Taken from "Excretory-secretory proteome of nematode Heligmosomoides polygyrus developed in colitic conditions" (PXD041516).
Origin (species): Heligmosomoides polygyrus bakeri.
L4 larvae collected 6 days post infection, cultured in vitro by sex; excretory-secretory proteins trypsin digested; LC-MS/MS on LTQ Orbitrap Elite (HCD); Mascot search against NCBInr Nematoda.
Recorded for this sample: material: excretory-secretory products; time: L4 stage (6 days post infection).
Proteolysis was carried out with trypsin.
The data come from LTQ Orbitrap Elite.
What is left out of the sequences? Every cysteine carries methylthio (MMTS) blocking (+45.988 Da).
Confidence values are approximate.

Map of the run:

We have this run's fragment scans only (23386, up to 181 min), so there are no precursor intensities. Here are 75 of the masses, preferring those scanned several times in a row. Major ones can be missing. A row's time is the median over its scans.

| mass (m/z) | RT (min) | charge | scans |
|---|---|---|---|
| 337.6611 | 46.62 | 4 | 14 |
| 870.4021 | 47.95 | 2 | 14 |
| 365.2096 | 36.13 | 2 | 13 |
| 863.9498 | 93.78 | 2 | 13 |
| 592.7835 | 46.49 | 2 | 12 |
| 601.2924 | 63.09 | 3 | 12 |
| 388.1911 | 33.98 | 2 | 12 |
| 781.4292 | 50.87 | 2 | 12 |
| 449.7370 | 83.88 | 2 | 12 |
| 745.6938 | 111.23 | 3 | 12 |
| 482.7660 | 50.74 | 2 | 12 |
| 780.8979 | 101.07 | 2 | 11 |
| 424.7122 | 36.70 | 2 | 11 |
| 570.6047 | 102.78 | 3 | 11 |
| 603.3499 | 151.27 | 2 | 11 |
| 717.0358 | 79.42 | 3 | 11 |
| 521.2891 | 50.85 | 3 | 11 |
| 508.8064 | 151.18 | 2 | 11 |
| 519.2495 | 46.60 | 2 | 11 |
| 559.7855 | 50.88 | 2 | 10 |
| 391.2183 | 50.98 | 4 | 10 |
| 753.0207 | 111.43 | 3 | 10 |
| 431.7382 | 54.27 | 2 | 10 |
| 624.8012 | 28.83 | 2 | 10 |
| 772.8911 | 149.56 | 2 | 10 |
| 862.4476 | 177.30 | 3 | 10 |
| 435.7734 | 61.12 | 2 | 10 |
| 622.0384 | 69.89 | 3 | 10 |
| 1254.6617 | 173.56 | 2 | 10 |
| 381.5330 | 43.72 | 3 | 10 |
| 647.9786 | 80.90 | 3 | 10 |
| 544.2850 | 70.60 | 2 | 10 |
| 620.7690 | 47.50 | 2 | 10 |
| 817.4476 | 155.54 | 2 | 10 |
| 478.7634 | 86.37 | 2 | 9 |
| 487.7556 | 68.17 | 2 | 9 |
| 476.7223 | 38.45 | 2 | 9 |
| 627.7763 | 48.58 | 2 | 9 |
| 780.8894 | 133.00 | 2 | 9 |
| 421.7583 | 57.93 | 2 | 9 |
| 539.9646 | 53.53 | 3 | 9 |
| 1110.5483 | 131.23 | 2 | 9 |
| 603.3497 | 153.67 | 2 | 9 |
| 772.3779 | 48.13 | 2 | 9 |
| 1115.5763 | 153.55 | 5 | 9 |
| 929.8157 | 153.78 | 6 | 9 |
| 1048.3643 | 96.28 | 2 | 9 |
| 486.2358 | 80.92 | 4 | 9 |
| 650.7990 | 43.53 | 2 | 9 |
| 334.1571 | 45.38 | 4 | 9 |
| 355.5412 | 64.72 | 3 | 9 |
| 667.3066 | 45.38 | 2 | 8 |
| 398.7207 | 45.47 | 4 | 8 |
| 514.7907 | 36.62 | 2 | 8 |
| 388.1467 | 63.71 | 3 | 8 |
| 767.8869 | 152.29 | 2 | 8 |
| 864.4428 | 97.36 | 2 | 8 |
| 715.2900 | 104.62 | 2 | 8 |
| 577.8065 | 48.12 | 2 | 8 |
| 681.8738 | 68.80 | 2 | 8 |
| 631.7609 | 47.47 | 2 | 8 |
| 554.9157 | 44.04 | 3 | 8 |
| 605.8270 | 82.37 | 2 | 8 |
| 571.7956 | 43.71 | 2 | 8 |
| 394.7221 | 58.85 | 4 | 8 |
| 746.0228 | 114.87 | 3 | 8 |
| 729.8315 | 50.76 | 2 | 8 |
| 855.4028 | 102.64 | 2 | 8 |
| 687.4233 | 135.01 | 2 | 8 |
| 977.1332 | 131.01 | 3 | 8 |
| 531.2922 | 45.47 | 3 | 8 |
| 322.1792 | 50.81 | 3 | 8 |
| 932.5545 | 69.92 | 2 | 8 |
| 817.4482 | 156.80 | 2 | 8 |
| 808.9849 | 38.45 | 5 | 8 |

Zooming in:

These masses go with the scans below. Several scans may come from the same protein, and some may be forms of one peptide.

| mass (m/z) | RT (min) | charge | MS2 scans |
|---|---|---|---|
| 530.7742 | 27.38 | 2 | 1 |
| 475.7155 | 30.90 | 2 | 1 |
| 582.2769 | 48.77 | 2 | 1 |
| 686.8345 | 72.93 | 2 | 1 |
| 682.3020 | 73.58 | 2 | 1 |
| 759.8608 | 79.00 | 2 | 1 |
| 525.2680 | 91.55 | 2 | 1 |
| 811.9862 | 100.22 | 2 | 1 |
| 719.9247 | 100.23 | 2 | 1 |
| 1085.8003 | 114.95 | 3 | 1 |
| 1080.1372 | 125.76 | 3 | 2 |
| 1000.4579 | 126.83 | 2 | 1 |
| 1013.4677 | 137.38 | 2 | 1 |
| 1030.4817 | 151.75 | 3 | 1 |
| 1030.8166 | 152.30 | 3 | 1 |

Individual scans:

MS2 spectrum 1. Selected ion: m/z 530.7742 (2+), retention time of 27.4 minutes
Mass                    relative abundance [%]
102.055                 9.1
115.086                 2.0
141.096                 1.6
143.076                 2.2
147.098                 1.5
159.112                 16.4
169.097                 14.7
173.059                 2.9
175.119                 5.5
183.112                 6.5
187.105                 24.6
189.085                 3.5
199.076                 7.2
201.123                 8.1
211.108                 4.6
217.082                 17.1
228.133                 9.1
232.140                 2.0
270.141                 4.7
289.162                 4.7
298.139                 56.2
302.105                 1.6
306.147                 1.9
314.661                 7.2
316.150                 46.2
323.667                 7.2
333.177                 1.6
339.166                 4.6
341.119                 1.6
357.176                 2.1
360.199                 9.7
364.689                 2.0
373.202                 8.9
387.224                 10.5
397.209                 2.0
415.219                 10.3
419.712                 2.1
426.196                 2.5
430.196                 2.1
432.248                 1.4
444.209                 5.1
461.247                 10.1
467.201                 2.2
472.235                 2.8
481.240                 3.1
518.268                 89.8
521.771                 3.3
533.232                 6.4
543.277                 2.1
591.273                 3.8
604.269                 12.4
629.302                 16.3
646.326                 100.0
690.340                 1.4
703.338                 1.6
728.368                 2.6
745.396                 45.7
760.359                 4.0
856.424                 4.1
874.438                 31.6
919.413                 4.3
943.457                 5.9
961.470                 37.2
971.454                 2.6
Potential peptides:
1. VSEVQGTANR 99%
Ion assignments: 102.055 (immonium E); 159.112 (a2); 169.097 (b2-H2O); 175.119 (y1); 187.105 (b2); 189.085 (internal SE-CO); 217.082 (internal SE); 228.133 (internal VQ); 289.162 (y2); 298.139 (b3-H2O); 314.661 (y6-H2O^2+); 316.150 (b3); 323.667 (y6^2+); 339.166 (internal EVQ-H2O); 357.176 (internal EVQ); 360.199 (y3); 364.689 (y7-NH3^2+); 373.202 (y7^2+); 387.224 (a4); 397.209 (b4-H2O); 415.219 (b4); 444.209 (internal SEVQ); 461.247 (y4); 472.235 (y9-H2O^2+); 481.240 (y9^2+); 518.268 (y5); 521.771 (precursor-H2O^2+); 543.277 (b5); 629.302 (y6-NH3); 646.326 (y6); 728.368 (y7-NH3); 745.396 (y7); 856.424 (y8-H2O); 874.438 (y8); 943.457 (y9-H2O); 961.470 (y9)

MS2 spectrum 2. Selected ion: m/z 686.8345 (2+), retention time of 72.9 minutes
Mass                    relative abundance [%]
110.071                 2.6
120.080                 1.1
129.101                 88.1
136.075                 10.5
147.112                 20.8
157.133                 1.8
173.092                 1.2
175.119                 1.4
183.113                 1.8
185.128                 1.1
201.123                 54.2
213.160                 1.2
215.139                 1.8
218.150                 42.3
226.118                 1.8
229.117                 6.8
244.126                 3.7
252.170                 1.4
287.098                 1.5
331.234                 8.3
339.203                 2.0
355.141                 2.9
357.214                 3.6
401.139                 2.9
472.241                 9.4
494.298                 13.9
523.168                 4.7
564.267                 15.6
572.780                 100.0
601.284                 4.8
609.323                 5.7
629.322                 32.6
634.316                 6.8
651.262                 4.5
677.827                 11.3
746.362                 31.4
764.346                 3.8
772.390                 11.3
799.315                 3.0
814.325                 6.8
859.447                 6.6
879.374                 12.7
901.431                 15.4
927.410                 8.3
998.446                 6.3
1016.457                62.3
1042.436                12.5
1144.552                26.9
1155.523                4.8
Potential peptides:
1. DIKDEYDYIAK 99%
Ion assignments: 129.101 (y1-H2O); 136.075 (immonium Y); 147.112 (y1); 157.133 (internal IA-CO); 185.128 (internal IA); 201.123 (a2); 218.150 (y2); 229.117 (b2); 331.234 (y3); 339.203 (b3-H2O); 357.214 (b3); 472.241 (b4); 494.298 (y4); 523.168 (internal DEYD); 564.267 (y9-NH3^2+); 572.780 (y9^2+); 601.284 (b5); 609.323 (y5); 629.322 (y10^2+); 677.827 (precursor-H2O^2+); 764.346 (b6); 772.390 (y6); 879.374 (b7); 901.431 (y7); 998.446 (y8-H2O); 1016.457 (y8); 1042.436 (b8); 1144.552 (y9); 1155.523 (b9)

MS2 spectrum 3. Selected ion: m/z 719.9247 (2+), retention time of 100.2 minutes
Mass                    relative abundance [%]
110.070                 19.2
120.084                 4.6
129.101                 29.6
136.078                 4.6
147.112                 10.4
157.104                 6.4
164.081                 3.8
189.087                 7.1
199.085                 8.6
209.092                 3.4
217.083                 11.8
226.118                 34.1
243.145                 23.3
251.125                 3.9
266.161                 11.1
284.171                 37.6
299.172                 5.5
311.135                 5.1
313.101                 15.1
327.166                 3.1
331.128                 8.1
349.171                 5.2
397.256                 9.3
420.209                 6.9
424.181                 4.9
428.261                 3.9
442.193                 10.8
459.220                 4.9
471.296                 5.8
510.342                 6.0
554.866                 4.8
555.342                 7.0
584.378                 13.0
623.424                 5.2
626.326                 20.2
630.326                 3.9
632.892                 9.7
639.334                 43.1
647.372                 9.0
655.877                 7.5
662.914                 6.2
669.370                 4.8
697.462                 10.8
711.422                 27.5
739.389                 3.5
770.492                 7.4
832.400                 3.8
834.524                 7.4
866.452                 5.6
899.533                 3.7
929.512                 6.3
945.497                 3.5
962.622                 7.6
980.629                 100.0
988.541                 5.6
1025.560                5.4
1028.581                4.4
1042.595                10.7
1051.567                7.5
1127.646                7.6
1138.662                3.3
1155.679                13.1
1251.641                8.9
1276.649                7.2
Potential peptides:
1. DTNKPIFLLIHK 99%
Ion assignments: 110.070 (immonium H); 129.101 (y1-H2O); 147.112 (y1); 189.087 (a2); 217.083 (b2); 243.145 (internal NK); 266.161 (y2-H2O); 284.171 (y2); 331.128 (b3); 397.256 (y3); 442.193 (b4-NH3); 459.220 (b4); 471.296 (internal PIFL); 510.342 (y4); 554.866 (y9^2+); 584.378 (internal PIFLL); 623.424 (y5); 697.462 (internal PIFLLI); 711.422 (precursor-NH3^2+); 770.492 (y6); 929.512 (b8); 980.629 (y8); 1025.560 (b9-NH3); 1042.595 (b9); 1138.662 (b10-NH3); 1155.679 (b10)

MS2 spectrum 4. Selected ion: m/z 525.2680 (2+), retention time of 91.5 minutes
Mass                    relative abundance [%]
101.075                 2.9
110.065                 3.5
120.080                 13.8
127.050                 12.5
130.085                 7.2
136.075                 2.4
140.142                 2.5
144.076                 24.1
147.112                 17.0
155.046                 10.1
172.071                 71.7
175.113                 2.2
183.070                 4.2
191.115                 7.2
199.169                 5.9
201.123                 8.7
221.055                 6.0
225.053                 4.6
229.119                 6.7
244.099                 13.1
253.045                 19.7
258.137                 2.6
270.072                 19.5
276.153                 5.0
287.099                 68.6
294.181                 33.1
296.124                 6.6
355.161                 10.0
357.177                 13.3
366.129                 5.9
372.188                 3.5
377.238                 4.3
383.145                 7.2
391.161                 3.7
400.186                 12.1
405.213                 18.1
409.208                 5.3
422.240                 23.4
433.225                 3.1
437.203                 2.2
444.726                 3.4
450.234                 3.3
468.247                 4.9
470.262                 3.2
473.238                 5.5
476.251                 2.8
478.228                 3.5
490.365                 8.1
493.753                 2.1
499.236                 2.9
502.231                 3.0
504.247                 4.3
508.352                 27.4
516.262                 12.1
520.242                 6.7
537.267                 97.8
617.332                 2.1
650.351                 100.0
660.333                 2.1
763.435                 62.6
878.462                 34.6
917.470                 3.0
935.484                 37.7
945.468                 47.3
Potential peptides:
1. NGDLLDQFK 99%
Ion assignments: 120.080 (immonium F); 130.085 (y1-NH3); 144.076 (a2); 147.112 (y1); 155.046 (b2-NH3); 172.071 (b2); 201.123 (internal DL-CO); 229.119 (internal DL); 270.072 (b3-NH3); 287.099 (b3); 294.181 (y2); 357.177 (internal LDQ); 372.188 (a4); 391.161 (internal DQF); 400.186 (b4); 405.213 (y3-NH3); 422.240 (y3); 468.247 (y8^2+); 470.262 (internal LLDQ); 504.247 (internal LDQF); 516.262 (precursor-H2O^2+); 520.242 (y4-NH3); 537.267 (y4); 650.351 (y5); 763.435 (y6); 878.462 (y7); 917.470 (y8-H2O); 935.484 (y8)

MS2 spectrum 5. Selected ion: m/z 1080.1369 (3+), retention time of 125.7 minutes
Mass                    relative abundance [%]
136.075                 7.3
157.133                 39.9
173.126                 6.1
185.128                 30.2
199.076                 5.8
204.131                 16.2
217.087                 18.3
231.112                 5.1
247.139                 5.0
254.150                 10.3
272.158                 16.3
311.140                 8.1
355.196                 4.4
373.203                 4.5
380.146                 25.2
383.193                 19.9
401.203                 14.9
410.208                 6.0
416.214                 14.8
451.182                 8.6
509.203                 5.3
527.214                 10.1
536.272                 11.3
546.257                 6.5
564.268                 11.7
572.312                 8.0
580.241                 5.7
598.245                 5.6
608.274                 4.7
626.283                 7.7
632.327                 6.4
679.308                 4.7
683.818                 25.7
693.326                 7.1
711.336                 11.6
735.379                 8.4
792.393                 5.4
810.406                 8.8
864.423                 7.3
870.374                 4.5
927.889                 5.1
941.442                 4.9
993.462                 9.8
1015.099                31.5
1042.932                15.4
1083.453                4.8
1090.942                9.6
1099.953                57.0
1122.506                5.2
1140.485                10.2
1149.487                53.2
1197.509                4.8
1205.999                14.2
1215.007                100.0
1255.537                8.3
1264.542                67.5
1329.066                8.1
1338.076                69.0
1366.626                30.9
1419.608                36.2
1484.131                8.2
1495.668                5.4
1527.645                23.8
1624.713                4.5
Potential peptides:
1. ALSEYFVMVNTEDDEEPFEEEYRPDGK 99%
Ion assignments: 136.075 (immonium Y); 157.133 (a2); 185.128 (b2); 204.131 (y2); 254.150 (b3-H2O); 272.158 (b3); 311.140 (internal YF); 380.146 (internal SEY); 383.193 (b4-H2O); 401.203 (b4); 410.208 (internal YFV); 416.214 (y4); 527.214 (internal SEYF); 536.272 (a5); 546.257 (b5-H2O); 564.268 (b5); 572.312 (y5); 626.283 (y10-H2O^2+); 683.818 (y11^2+); 693.326 (b6-H2O); 711.336 (b6); 735.379 (y6); 792.393 (b7-H2O); 810.406 (b7); 864.423 (y7); 870.374 (y14^2+); 927.889 (y15^2+); 941.442 (b8); 993.462 (y8); 1042.932 (y17^2+); 1090.942 (y18-H2O^2+); 1099.953 (y18^2+); 1122.506 (y9); 1140.485 (y19-H2O^2+); 1149.487 (y19^2+); 1205.999 (y20-H2O^2+); 1215.007 (y20^2+); 1255.537 (y21-H2O^2+); 1264.542 (y21^2+); 1329.066 (y22-H2O^2+); 1338.076 (y22^2+); 1366.626 (y11); 1419.608 (y23^2+); 1484.131 (y24^2+); 1495.668 (y12); 1527.645 (y25^2+); 1624.713 (y13)

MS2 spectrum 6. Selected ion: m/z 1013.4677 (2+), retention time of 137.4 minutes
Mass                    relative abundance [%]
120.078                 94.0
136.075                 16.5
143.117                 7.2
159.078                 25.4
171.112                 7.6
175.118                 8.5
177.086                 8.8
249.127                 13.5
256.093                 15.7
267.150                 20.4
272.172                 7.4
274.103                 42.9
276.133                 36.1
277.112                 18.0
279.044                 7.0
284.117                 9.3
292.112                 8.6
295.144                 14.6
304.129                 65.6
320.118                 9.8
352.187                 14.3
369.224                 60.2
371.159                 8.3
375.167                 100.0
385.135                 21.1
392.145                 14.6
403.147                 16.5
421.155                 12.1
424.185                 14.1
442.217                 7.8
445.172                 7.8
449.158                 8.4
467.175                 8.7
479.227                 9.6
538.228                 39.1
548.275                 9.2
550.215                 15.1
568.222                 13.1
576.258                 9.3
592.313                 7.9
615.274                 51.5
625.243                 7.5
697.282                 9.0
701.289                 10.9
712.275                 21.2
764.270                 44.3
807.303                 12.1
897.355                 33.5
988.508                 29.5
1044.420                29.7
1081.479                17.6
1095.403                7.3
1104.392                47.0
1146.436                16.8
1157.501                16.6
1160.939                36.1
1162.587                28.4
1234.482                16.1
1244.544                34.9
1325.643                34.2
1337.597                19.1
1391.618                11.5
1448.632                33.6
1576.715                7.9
Potential peptides:
1. (+26)-NYAYYYSSPADIINSMK 90%
Ion assignments: 136.075 (immonium Y); 276.133 (a2); 304.129 (b2); 371.159 (internal SPAD); 375.167 (b3); 479.227 (y4); 538.228 (b4); 592.313 (y5); 701.289 (b5); 988.508 (y9); 1162.587 (y11); 1325.643 (y12)

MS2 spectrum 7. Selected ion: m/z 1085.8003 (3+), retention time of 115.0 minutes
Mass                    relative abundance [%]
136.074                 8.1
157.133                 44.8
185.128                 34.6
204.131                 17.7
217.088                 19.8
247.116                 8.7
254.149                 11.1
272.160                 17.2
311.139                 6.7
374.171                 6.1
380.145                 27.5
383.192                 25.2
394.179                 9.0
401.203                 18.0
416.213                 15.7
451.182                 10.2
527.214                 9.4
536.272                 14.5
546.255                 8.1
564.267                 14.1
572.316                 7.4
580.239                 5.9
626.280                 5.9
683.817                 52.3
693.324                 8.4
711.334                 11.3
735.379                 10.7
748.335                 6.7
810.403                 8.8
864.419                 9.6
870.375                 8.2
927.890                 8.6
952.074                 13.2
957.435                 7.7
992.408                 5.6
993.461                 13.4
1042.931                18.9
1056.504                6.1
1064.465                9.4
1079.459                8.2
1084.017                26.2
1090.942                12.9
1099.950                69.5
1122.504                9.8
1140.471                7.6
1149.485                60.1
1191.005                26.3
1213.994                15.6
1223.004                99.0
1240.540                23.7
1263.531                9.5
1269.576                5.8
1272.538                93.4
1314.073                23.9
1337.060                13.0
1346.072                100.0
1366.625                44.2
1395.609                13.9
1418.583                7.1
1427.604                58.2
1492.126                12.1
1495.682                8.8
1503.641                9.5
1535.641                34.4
Potential peptides:
1. ALSEYFVM(ox)VNTEDDEEPFEEEYRPDGK at M+1 99%
Ion assignments: 136.074 (immonium Y); 157.133 (a2); 185.128 (b2); 204.131 (y2); 254.149 (b3-H2O); 272.160 (b3); 311.139 (internal YF); 374.171 (internal EPF); 380.145 (internal SEY); 383.192 (b4-H2O); 394.179 (internal FVM(ox)); 401.203 (b4); 416.213 (y4); 527.214 (internal SEYF); 536.272 (a5); 546.255 (b5-H2O); 564.267 (b5); 572.316 (y5); 626.280 (y10-H2O^2+); 683.817 (y11^2+); 693.324 (b6-H2O); 711.334 (b6); 735.379 (y6); 748.335 (y12^2+); 810.403 (b7); 864.419 (y7); 870.375 (y14^2+); 927.890 (y15^2+); 957.435 (b8); 992.408 (y16^2+); 993.461 (y8); 1042.931 (y17^2+); 1056.504 (b9); 1079.459 (precursor-H2O^3+); 1090.942 (y18-H2O^2+); 1099.950 (y18^2+); 1122.504 (y9); 1140.471 (y19-H2O^2+); 1149.485 (y19^2+); 1191.005 (y20-CH4SO^2+); 1213.994 (y20-H2O^2+); 1223.004 (y20^2+); 1240.540 (y21-CH4SO^2+); 1263.531 (y21-H2O^2+); 1269.576 (y10); 1272.538 (y21^2+); 1314.073 (y22-CH4SO^2+); 1337.060 (y22-H2O^2+); 1346.072 (y22^2+); 1366.625 (y11); 1395.609 (y23-CH4SO^2+); 1427.604 (y23^2+); 1492.126 (y24^2+); 1503.641 (y25-CH4SO^2+); 1535.641 (y25^2+)

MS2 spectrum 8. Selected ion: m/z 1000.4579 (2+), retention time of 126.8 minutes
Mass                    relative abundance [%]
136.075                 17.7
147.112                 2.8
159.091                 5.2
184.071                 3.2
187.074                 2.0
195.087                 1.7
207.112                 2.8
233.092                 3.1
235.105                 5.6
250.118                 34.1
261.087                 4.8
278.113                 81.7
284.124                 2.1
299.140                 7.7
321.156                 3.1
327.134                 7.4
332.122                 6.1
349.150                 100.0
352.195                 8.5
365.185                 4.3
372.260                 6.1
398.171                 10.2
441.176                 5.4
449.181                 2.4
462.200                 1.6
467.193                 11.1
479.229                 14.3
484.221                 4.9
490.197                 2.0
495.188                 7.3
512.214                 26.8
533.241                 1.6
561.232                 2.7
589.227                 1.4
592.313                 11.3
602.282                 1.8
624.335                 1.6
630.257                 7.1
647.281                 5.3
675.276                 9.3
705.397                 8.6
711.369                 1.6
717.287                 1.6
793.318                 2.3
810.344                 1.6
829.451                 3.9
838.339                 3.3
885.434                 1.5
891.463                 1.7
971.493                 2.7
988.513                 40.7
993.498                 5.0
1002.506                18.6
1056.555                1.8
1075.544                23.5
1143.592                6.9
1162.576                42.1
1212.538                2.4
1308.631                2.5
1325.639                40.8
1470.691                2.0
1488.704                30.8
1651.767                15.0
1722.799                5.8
Relative to scan 6, this peptide measures about 26.02 Da lighter. Recurring here: that scan's y4, y5, y9, y11 and y12. Shifted by that mass: scan 6's b2 to 278.113, b3 to 349.150, b4 to 512.214, b5 to 675.276.
Potential peptides:
1. NYAYYYSSPADIINSMK 99%
Ion assignments: 136.075 (immonium Y); 147.112 (y1); 207.112 (internal YA-CO); 235.105 (internal YA); 250.118 (a2); 261.087 (b2-NH3); 278.113 (b2); 284.124 (internal PAD); 299.140 (internal YY-CO); 321.156 (a3); 327.134 (internal YY); 332.122 (b3-NH3); 349.150 (b3); 365.185 (y3); 398.171 (internal YAY); 462.200 (y4-NH3); 479.229 (y4); 484.221 (a4); 490.197 (internal YYY); 495.188 (b4-NH3); 512.214 (b4); 561.232 (internal YAYY); 592.313 (y5); 624.335 (internal PADIIN); 647.281 (a5); 675.276 (b5); 705.397 (y6); 810.344 (a6); 838.339 (b6); 891.463 (y8); 971.493 (y9-NH3); 988.513 (y9); 1075.544 (y10); 1162.576 (y11); 1325.639 (y12); 1470.691 (y13-H2O); 1488.704 (y13); 1651.767 (y14)

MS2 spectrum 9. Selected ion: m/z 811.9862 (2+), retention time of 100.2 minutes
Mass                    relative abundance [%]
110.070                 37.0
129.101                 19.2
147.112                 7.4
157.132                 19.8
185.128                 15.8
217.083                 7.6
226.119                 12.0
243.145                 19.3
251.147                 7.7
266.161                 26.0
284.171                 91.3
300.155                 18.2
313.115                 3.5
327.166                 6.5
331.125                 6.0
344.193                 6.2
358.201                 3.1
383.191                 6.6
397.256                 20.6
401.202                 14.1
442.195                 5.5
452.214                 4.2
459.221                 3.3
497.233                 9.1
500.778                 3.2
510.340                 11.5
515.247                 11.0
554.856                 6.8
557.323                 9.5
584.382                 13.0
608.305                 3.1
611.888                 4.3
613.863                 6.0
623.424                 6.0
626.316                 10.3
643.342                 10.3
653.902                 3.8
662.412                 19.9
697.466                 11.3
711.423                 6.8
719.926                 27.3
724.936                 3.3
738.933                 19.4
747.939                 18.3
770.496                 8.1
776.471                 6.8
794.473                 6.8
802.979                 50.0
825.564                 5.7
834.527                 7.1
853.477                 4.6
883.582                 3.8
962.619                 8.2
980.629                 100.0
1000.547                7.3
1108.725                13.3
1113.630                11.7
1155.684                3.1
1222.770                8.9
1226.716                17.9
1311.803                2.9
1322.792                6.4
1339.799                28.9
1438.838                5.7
Against scan 3, this peptide measures about 184.12 Da heavier. Shared peaks include that scan's y1, y2, y3, y4, y5, y6 and y8. Moved by the same mass: that scan's b2 to 401.202 (b4 here), b3 to 515.247 (b5 here), b4 to 643.342 (b6 here), b8 to 1113.630 (b10 here), b9 to 1226.716 (b11 here).
Potential peptides:
1. ALDTNKPIFLLIHK 99%
Ion assignments: 110.070 (immonium H); 129.101 (y1-H2O); 147.112 (y1); 157.132 (a2); 185.128 (b2); 217.083 (internal DT); 243.145 (internal NK); 266.161 (y2-H2O); 284.171 (y2); 300.155 (b3); 313.115 (internal DTN-H2O); 331.125 (internal DTN); 344.193 (internal TNK); 383.191 (b4-H2O); 397.256 (y3); 401.202 (b4); 459.221 (internal DTNK); 497.233 (b5-H2O); 500.778 (b9^2+); 510.340 (y4); 515.247 (b5); 557.323 (b10^2+); 584.382 (internal PIFLL); 611.888 (y10^2+); 613.863 (b11^2+); 623.424 (y5); 626.316 (b6-NH3); 643.342 (b6); 653.902 (y11-NH3^2+); 662.412 (y11^2+); 697.466 (internal PIFLLI); 719.926 (y12^2+); 738.933 (b13^2+); 770.496 (y6); 776.471 (y13^2+); 802.979 (precursor-H2O^2+); 853.477 (b8); 883.582 (y7); 980.629 (y8); 1000.547 (b9); 1108.725 (y9); 1113.630 (b10); 1222.770 (y10); 1226.716 (b11); 1311.803 (a12); 1339.799 (b12); 1438.838 (y12)

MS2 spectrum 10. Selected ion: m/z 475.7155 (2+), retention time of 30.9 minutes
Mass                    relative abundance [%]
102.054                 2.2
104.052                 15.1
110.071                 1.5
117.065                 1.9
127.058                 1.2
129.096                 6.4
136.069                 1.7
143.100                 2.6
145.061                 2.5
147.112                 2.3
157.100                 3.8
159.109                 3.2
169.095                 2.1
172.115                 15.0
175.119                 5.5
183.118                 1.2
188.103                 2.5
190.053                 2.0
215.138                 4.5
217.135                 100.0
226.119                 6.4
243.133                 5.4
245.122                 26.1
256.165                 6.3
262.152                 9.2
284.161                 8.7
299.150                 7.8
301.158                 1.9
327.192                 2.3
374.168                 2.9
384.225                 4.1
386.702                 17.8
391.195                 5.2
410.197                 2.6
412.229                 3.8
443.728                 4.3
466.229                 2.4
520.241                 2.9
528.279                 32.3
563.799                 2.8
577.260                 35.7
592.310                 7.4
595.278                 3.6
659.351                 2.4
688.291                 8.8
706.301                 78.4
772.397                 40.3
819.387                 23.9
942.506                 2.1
Potential peptides:
1. MLEGEESR 99%
Ion assignments: 102.054 (immonium E); 104.052 (immonium M); 175.119 (y1); 215.138 (internal LE-CO); 217.135 (a2); 243.133 (internal LE); 245.122 (y2-NH3); 262.152 (y2); 391.195 (y3); 410.197 (y7^2+); 520.241 (y4); 577.260 (y5); 688.291 (y6-H2O); 706.301 (y6); 819.387 (y7)

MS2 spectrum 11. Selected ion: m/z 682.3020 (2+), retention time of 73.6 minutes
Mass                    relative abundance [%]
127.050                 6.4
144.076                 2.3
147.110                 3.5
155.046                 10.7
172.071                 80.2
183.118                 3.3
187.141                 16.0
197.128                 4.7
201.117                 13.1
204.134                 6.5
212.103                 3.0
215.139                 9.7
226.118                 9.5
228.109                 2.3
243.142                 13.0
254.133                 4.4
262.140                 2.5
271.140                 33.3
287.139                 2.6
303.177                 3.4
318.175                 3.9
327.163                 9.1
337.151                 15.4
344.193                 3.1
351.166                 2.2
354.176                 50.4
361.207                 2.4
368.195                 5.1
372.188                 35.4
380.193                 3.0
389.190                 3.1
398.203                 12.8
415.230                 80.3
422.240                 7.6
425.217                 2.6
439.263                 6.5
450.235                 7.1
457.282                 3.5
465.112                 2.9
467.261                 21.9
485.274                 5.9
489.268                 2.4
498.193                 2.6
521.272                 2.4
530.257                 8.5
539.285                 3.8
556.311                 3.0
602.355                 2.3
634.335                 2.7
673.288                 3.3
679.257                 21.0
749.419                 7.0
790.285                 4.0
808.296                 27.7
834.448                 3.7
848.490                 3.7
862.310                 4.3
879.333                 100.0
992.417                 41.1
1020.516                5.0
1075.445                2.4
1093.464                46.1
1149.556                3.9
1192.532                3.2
Potential peptides:
1. GNVTIAECDPNGK 99%
Ion assignments: 144.076 (a2); 155.046 (b2-NH3); 172.071 (b2); 197.128 (internal TI-H2O); 204.134 (y2); 212.103 (internal PN); 215.139 (internal TI); 243.142 (a3); 271.140 (b3); 318.175 (y3); 344.193 (a4); 354.176 (b4-H2O); 372.188 (b4); 398.203 (y4-NH3); 415.230 (y4); 465.112 (internal AECD); 467.261 (b5-H2O); 485.274 (b5); 530.257 (y5); 539.285 (b6-NH3); 556.311 (b6); 679.257 (y6); 790.285 (y7-H2O); 808.296 (y7); 862.310 (y8-NH3); 879.333 (y8); 992.417 (y9); 1075.445 (y10-H2O); 1093.464 (y10); 1192.532 (y11)

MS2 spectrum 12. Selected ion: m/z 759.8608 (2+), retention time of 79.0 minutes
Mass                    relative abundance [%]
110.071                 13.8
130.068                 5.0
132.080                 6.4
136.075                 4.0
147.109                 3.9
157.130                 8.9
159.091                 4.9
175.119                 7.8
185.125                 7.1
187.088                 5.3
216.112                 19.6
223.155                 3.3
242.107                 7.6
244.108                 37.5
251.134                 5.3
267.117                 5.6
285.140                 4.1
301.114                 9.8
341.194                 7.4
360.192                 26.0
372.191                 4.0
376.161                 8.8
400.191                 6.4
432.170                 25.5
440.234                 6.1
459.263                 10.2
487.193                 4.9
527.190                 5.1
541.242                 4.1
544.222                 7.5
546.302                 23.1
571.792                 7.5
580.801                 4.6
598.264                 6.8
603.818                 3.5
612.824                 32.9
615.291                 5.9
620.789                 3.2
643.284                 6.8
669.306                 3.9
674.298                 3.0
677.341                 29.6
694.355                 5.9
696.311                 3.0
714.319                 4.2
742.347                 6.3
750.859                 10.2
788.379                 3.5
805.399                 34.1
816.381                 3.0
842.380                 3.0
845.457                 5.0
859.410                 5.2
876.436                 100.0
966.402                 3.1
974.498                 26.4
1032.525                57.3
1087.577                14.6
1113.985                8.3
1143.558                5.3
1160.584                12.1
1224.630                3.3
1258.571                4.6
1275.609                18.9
Potential peptides:
1. GWDQGVAQMSVGQR 99%
Ion assignments: 159.091 (immonium W); 175.119 (y1); 216.112 (a2); 244.108 (b2); 301.114 (internal DQG); 459.263 (y4); 487.193 (b4); 527.190 (b5-NH3); 546.302 (y5); 571.792 (y11-H2O^2+); 580.801 (y11^2+); 615.291 (a6); 643.284 (b6); 677.341 (y6); 696.311 (b7-H2O); 714.319 (b7); 750.859 (precursor-H2O^2+); 788.379 (y7-NH3); 805.399 (y7); 842.380 (b8); 859.410 (y8-NH3); 876.436 (y8); 1032.525 (y10); 1143.558 (y11-NH3); 1160.584 (y11); 1258.571 (y12-NH3); 1275.609 (y12)

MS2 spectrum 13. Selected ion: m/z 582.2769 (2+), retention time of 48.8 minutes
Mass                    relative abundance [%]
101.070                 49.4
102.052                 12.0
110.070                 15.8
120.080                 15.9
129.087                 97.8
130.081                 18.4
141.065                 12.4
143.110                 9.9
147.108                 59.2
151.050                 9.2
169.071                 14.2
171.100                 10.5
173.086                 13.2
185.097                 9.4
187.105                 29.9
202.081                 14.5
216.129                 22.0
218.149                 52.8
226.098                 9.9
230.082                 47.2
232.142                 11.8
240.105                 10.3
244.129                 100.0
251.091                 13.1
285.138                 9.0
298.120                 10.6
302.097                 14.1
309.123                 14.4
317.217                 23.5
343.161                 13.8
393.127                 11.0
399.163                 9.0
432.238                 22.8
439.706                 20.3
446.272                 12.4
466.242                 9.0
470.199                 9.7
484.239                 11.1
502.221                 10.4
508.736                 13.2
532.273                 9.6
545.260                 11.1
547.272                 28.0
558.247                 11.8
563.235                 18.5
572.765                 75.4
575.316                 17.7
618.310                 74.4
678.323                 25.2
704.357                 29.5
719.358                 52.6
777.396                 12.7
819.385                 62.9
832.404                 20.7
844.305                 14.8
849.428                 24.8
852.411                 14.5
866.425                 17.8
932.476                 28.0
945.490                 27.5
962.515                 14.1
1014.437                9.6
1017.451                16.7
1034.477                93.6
Potential peptides:
1. NDLDEETIGR at M+2 95%
Ion assignments: 202.081 (a2); 232.142 (y2); 343.161 (b3); 446.272 (y4); 572.765 (precursor-NH3^2+); 575.316 (y5); 704.357 (y6); 819.385 (y7); 932.476 (y8)

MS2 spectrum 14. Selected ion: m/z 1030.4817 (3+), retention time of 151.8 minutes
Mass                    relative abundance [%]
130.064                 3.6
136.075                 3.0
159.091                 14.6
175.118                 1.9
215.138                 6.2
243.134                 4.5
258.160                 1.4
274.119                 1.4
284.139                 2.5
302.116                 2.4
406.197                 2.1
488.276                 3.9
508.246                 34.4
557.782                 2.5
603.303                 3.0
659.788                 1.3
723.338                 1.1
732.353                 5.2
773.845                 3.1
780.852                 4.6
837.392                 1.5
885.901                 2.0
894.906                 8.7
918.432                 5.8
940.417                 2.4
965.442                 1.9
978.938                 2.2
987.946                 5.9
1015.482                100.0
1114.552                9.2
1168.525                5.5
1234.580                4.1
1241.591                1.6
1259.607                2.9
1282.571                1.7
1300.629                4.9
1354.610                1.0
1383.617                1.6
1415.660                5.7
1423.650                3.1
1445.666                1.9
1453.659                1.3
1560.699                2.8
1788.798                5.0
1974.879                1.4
Potential peptides:
1. EIYTNPLSHGFGEDIDWVPWEDAIER at M+1 99%
Ion assignments: 136.075 (immonium Y); 159.091 (immonium W); 175.118 (y1); 215.138 (a2); 243.134 (b2); 284.139 (internal PW); 406.197 (b3); 488.276 (y4); 508.246 (y8^2+); 557.782 (y9^2+); 603.303 (y5); 723.338 (b13^2+); 732.353 (y6); 780.852 (b14^2+); 837.392 (b15^2+); 885.901 (b16-H2O^2+); 894.906 (b16^2+); 918.432 (y7); 978.938 (b17-H2O^2+); 987.946 (b17^2+); 1015.482 (y8); 1114.552 (y9); 1234.580 (y21^2+); 1241.591 (b11-H2O); 1259.607 (b11); 1300.629 (y10); 1415.660 (y11); 1423.650 (y24^2+); 1445.666 (b13); 1560.699 (b14); 1788.798 (b16); 1974.879 (b17)

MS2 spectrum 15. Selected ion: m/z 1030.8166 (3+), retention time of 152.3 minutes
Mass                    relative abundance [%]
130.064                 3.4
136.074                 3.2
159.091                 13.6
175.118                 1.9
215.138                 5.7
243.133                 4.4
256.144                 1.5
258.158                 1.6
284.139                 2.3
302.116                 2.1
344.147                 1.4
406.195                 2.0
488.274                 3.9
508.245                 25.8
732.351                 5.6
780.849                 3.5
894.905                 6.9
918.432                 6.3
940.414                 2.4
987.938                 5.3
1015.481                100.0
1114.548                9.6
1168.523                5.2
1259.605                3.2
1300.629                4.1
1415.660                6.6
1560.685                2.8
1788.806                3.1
Potential peptides:
1. EIYTNPLSHGFGEDIDWVPWEDAIER at M+2 90%
Ion assignments: 136.074 (immonium Y); 159.091 (immonium W); 175.118 (y1); 215.138 (a2); 243.133 (b2); 256.144 (internal PW-CO); 284.139 (internal PW); 344.147 (internal DID); 406.195 (b3); 488.274 (y4); 508.245 (y8^2+); 732.351 (y6); 780.849 (b14^2+); 894.905 (b16^2+); 918.432 (y7); 987.938 (b17^2+); 1015.481 (y8); 1114.548 (y9); 1259.605 (b11); 1300.629 (y10); 1415.660 (y11); 1560.685 (b14); 1788.806 (b16)

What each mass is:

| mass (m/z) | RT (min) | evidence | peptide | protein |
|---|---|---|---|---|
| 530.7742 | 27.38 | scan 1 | VSEVQGTANR | Intermediate filament tail domain protein (A0A3P7YBG6) |
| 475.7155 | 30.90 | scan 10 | MLEGEESR | Intermediate filament tail domain protein (A0A3P7YBG6) |
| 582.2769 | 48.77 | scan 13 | NDLDEETIGR at M+2 | Intermediate filament tail domain protein (A0A3P7YBG6) |
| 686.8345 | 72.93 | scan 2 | DIKDEYDYIAK | Intermediate filament tail domain protein (A0A3P7YBG6) |
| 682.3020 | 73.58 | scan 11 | GNVTIAECDPNGK | Intermediate filament tail domain protein (A0A3P7YBG6) |
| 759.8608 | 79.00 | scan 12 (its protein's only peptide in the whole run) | GWDQGVAQMSVGQR | peptidylprolyl isomerase (A0A183GKJ8) (rests on one peptide) |
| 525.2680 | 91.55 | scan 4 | NGDLLDQFK | Thioredoxin domain-containing protein (A0A183GEU8) |
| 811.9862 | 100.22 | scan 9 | ALDTNKPIFLLIHK | Thioredoxin domain-containing protein (A0A183GEU8) |
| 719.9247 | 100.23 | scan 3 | DTNKPIFLLIHK | Thioredoxin domain-containing protein (A0A183GEU8) |
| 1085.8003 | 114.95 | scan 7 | ALSEYFVM(ox)VNTEDDEEPFEEEYRPDGK at M+1 | Thioredoxin domain-containing protein (A0A183GEU8) |
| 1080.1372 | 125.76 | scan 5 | ALSEYFVMVNTEDDEEPFEEEYRPDGK | Thioredoxin domain-containing protein (A0A183GEU8) |
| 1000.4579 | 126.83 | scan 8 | NYAYYYSSPADIINSMK | Thioredoxin domain-containing protein (A0A183GEU8) |
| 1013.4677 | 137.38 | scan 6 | (+26)-NYAYYYSSPADIINSMK | Thioredoxin domain-containing protein (A0A183GEU8) |
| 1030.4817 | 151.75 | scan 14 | EIYTNPLSHGFGEDIDWVPWEDAIER at M+1 | Thioredoxin domain-containing protein (A0A183GEU8) |
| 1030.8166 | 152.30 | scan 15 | EIYTNPLSHGFGEDIDWVPWEDAIER at M+2 | Thioredoxin domain-containing protein (A0A183GEU8) |

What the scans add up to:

- Scans 1, 2, 10, 11 and 13: 5 peptides of Intermediate filament tail domain protein (HPBE_LOCUS4681, A0A3P7YBG6). These scans cover residues 182-191, 244-254, 268-277, 376-383 and 427-439 of its 479 residues.
- Scans 3, 4, 5, 6, 7, 8, 9, 14 and 15: 6 peptides of Thioredoxin domain-containing protein (HPBE_LOCUS20885, A0A183GEU8). These scans cover residues 30-69, 93-119, 130-138 and 146-162 of its 175 residues.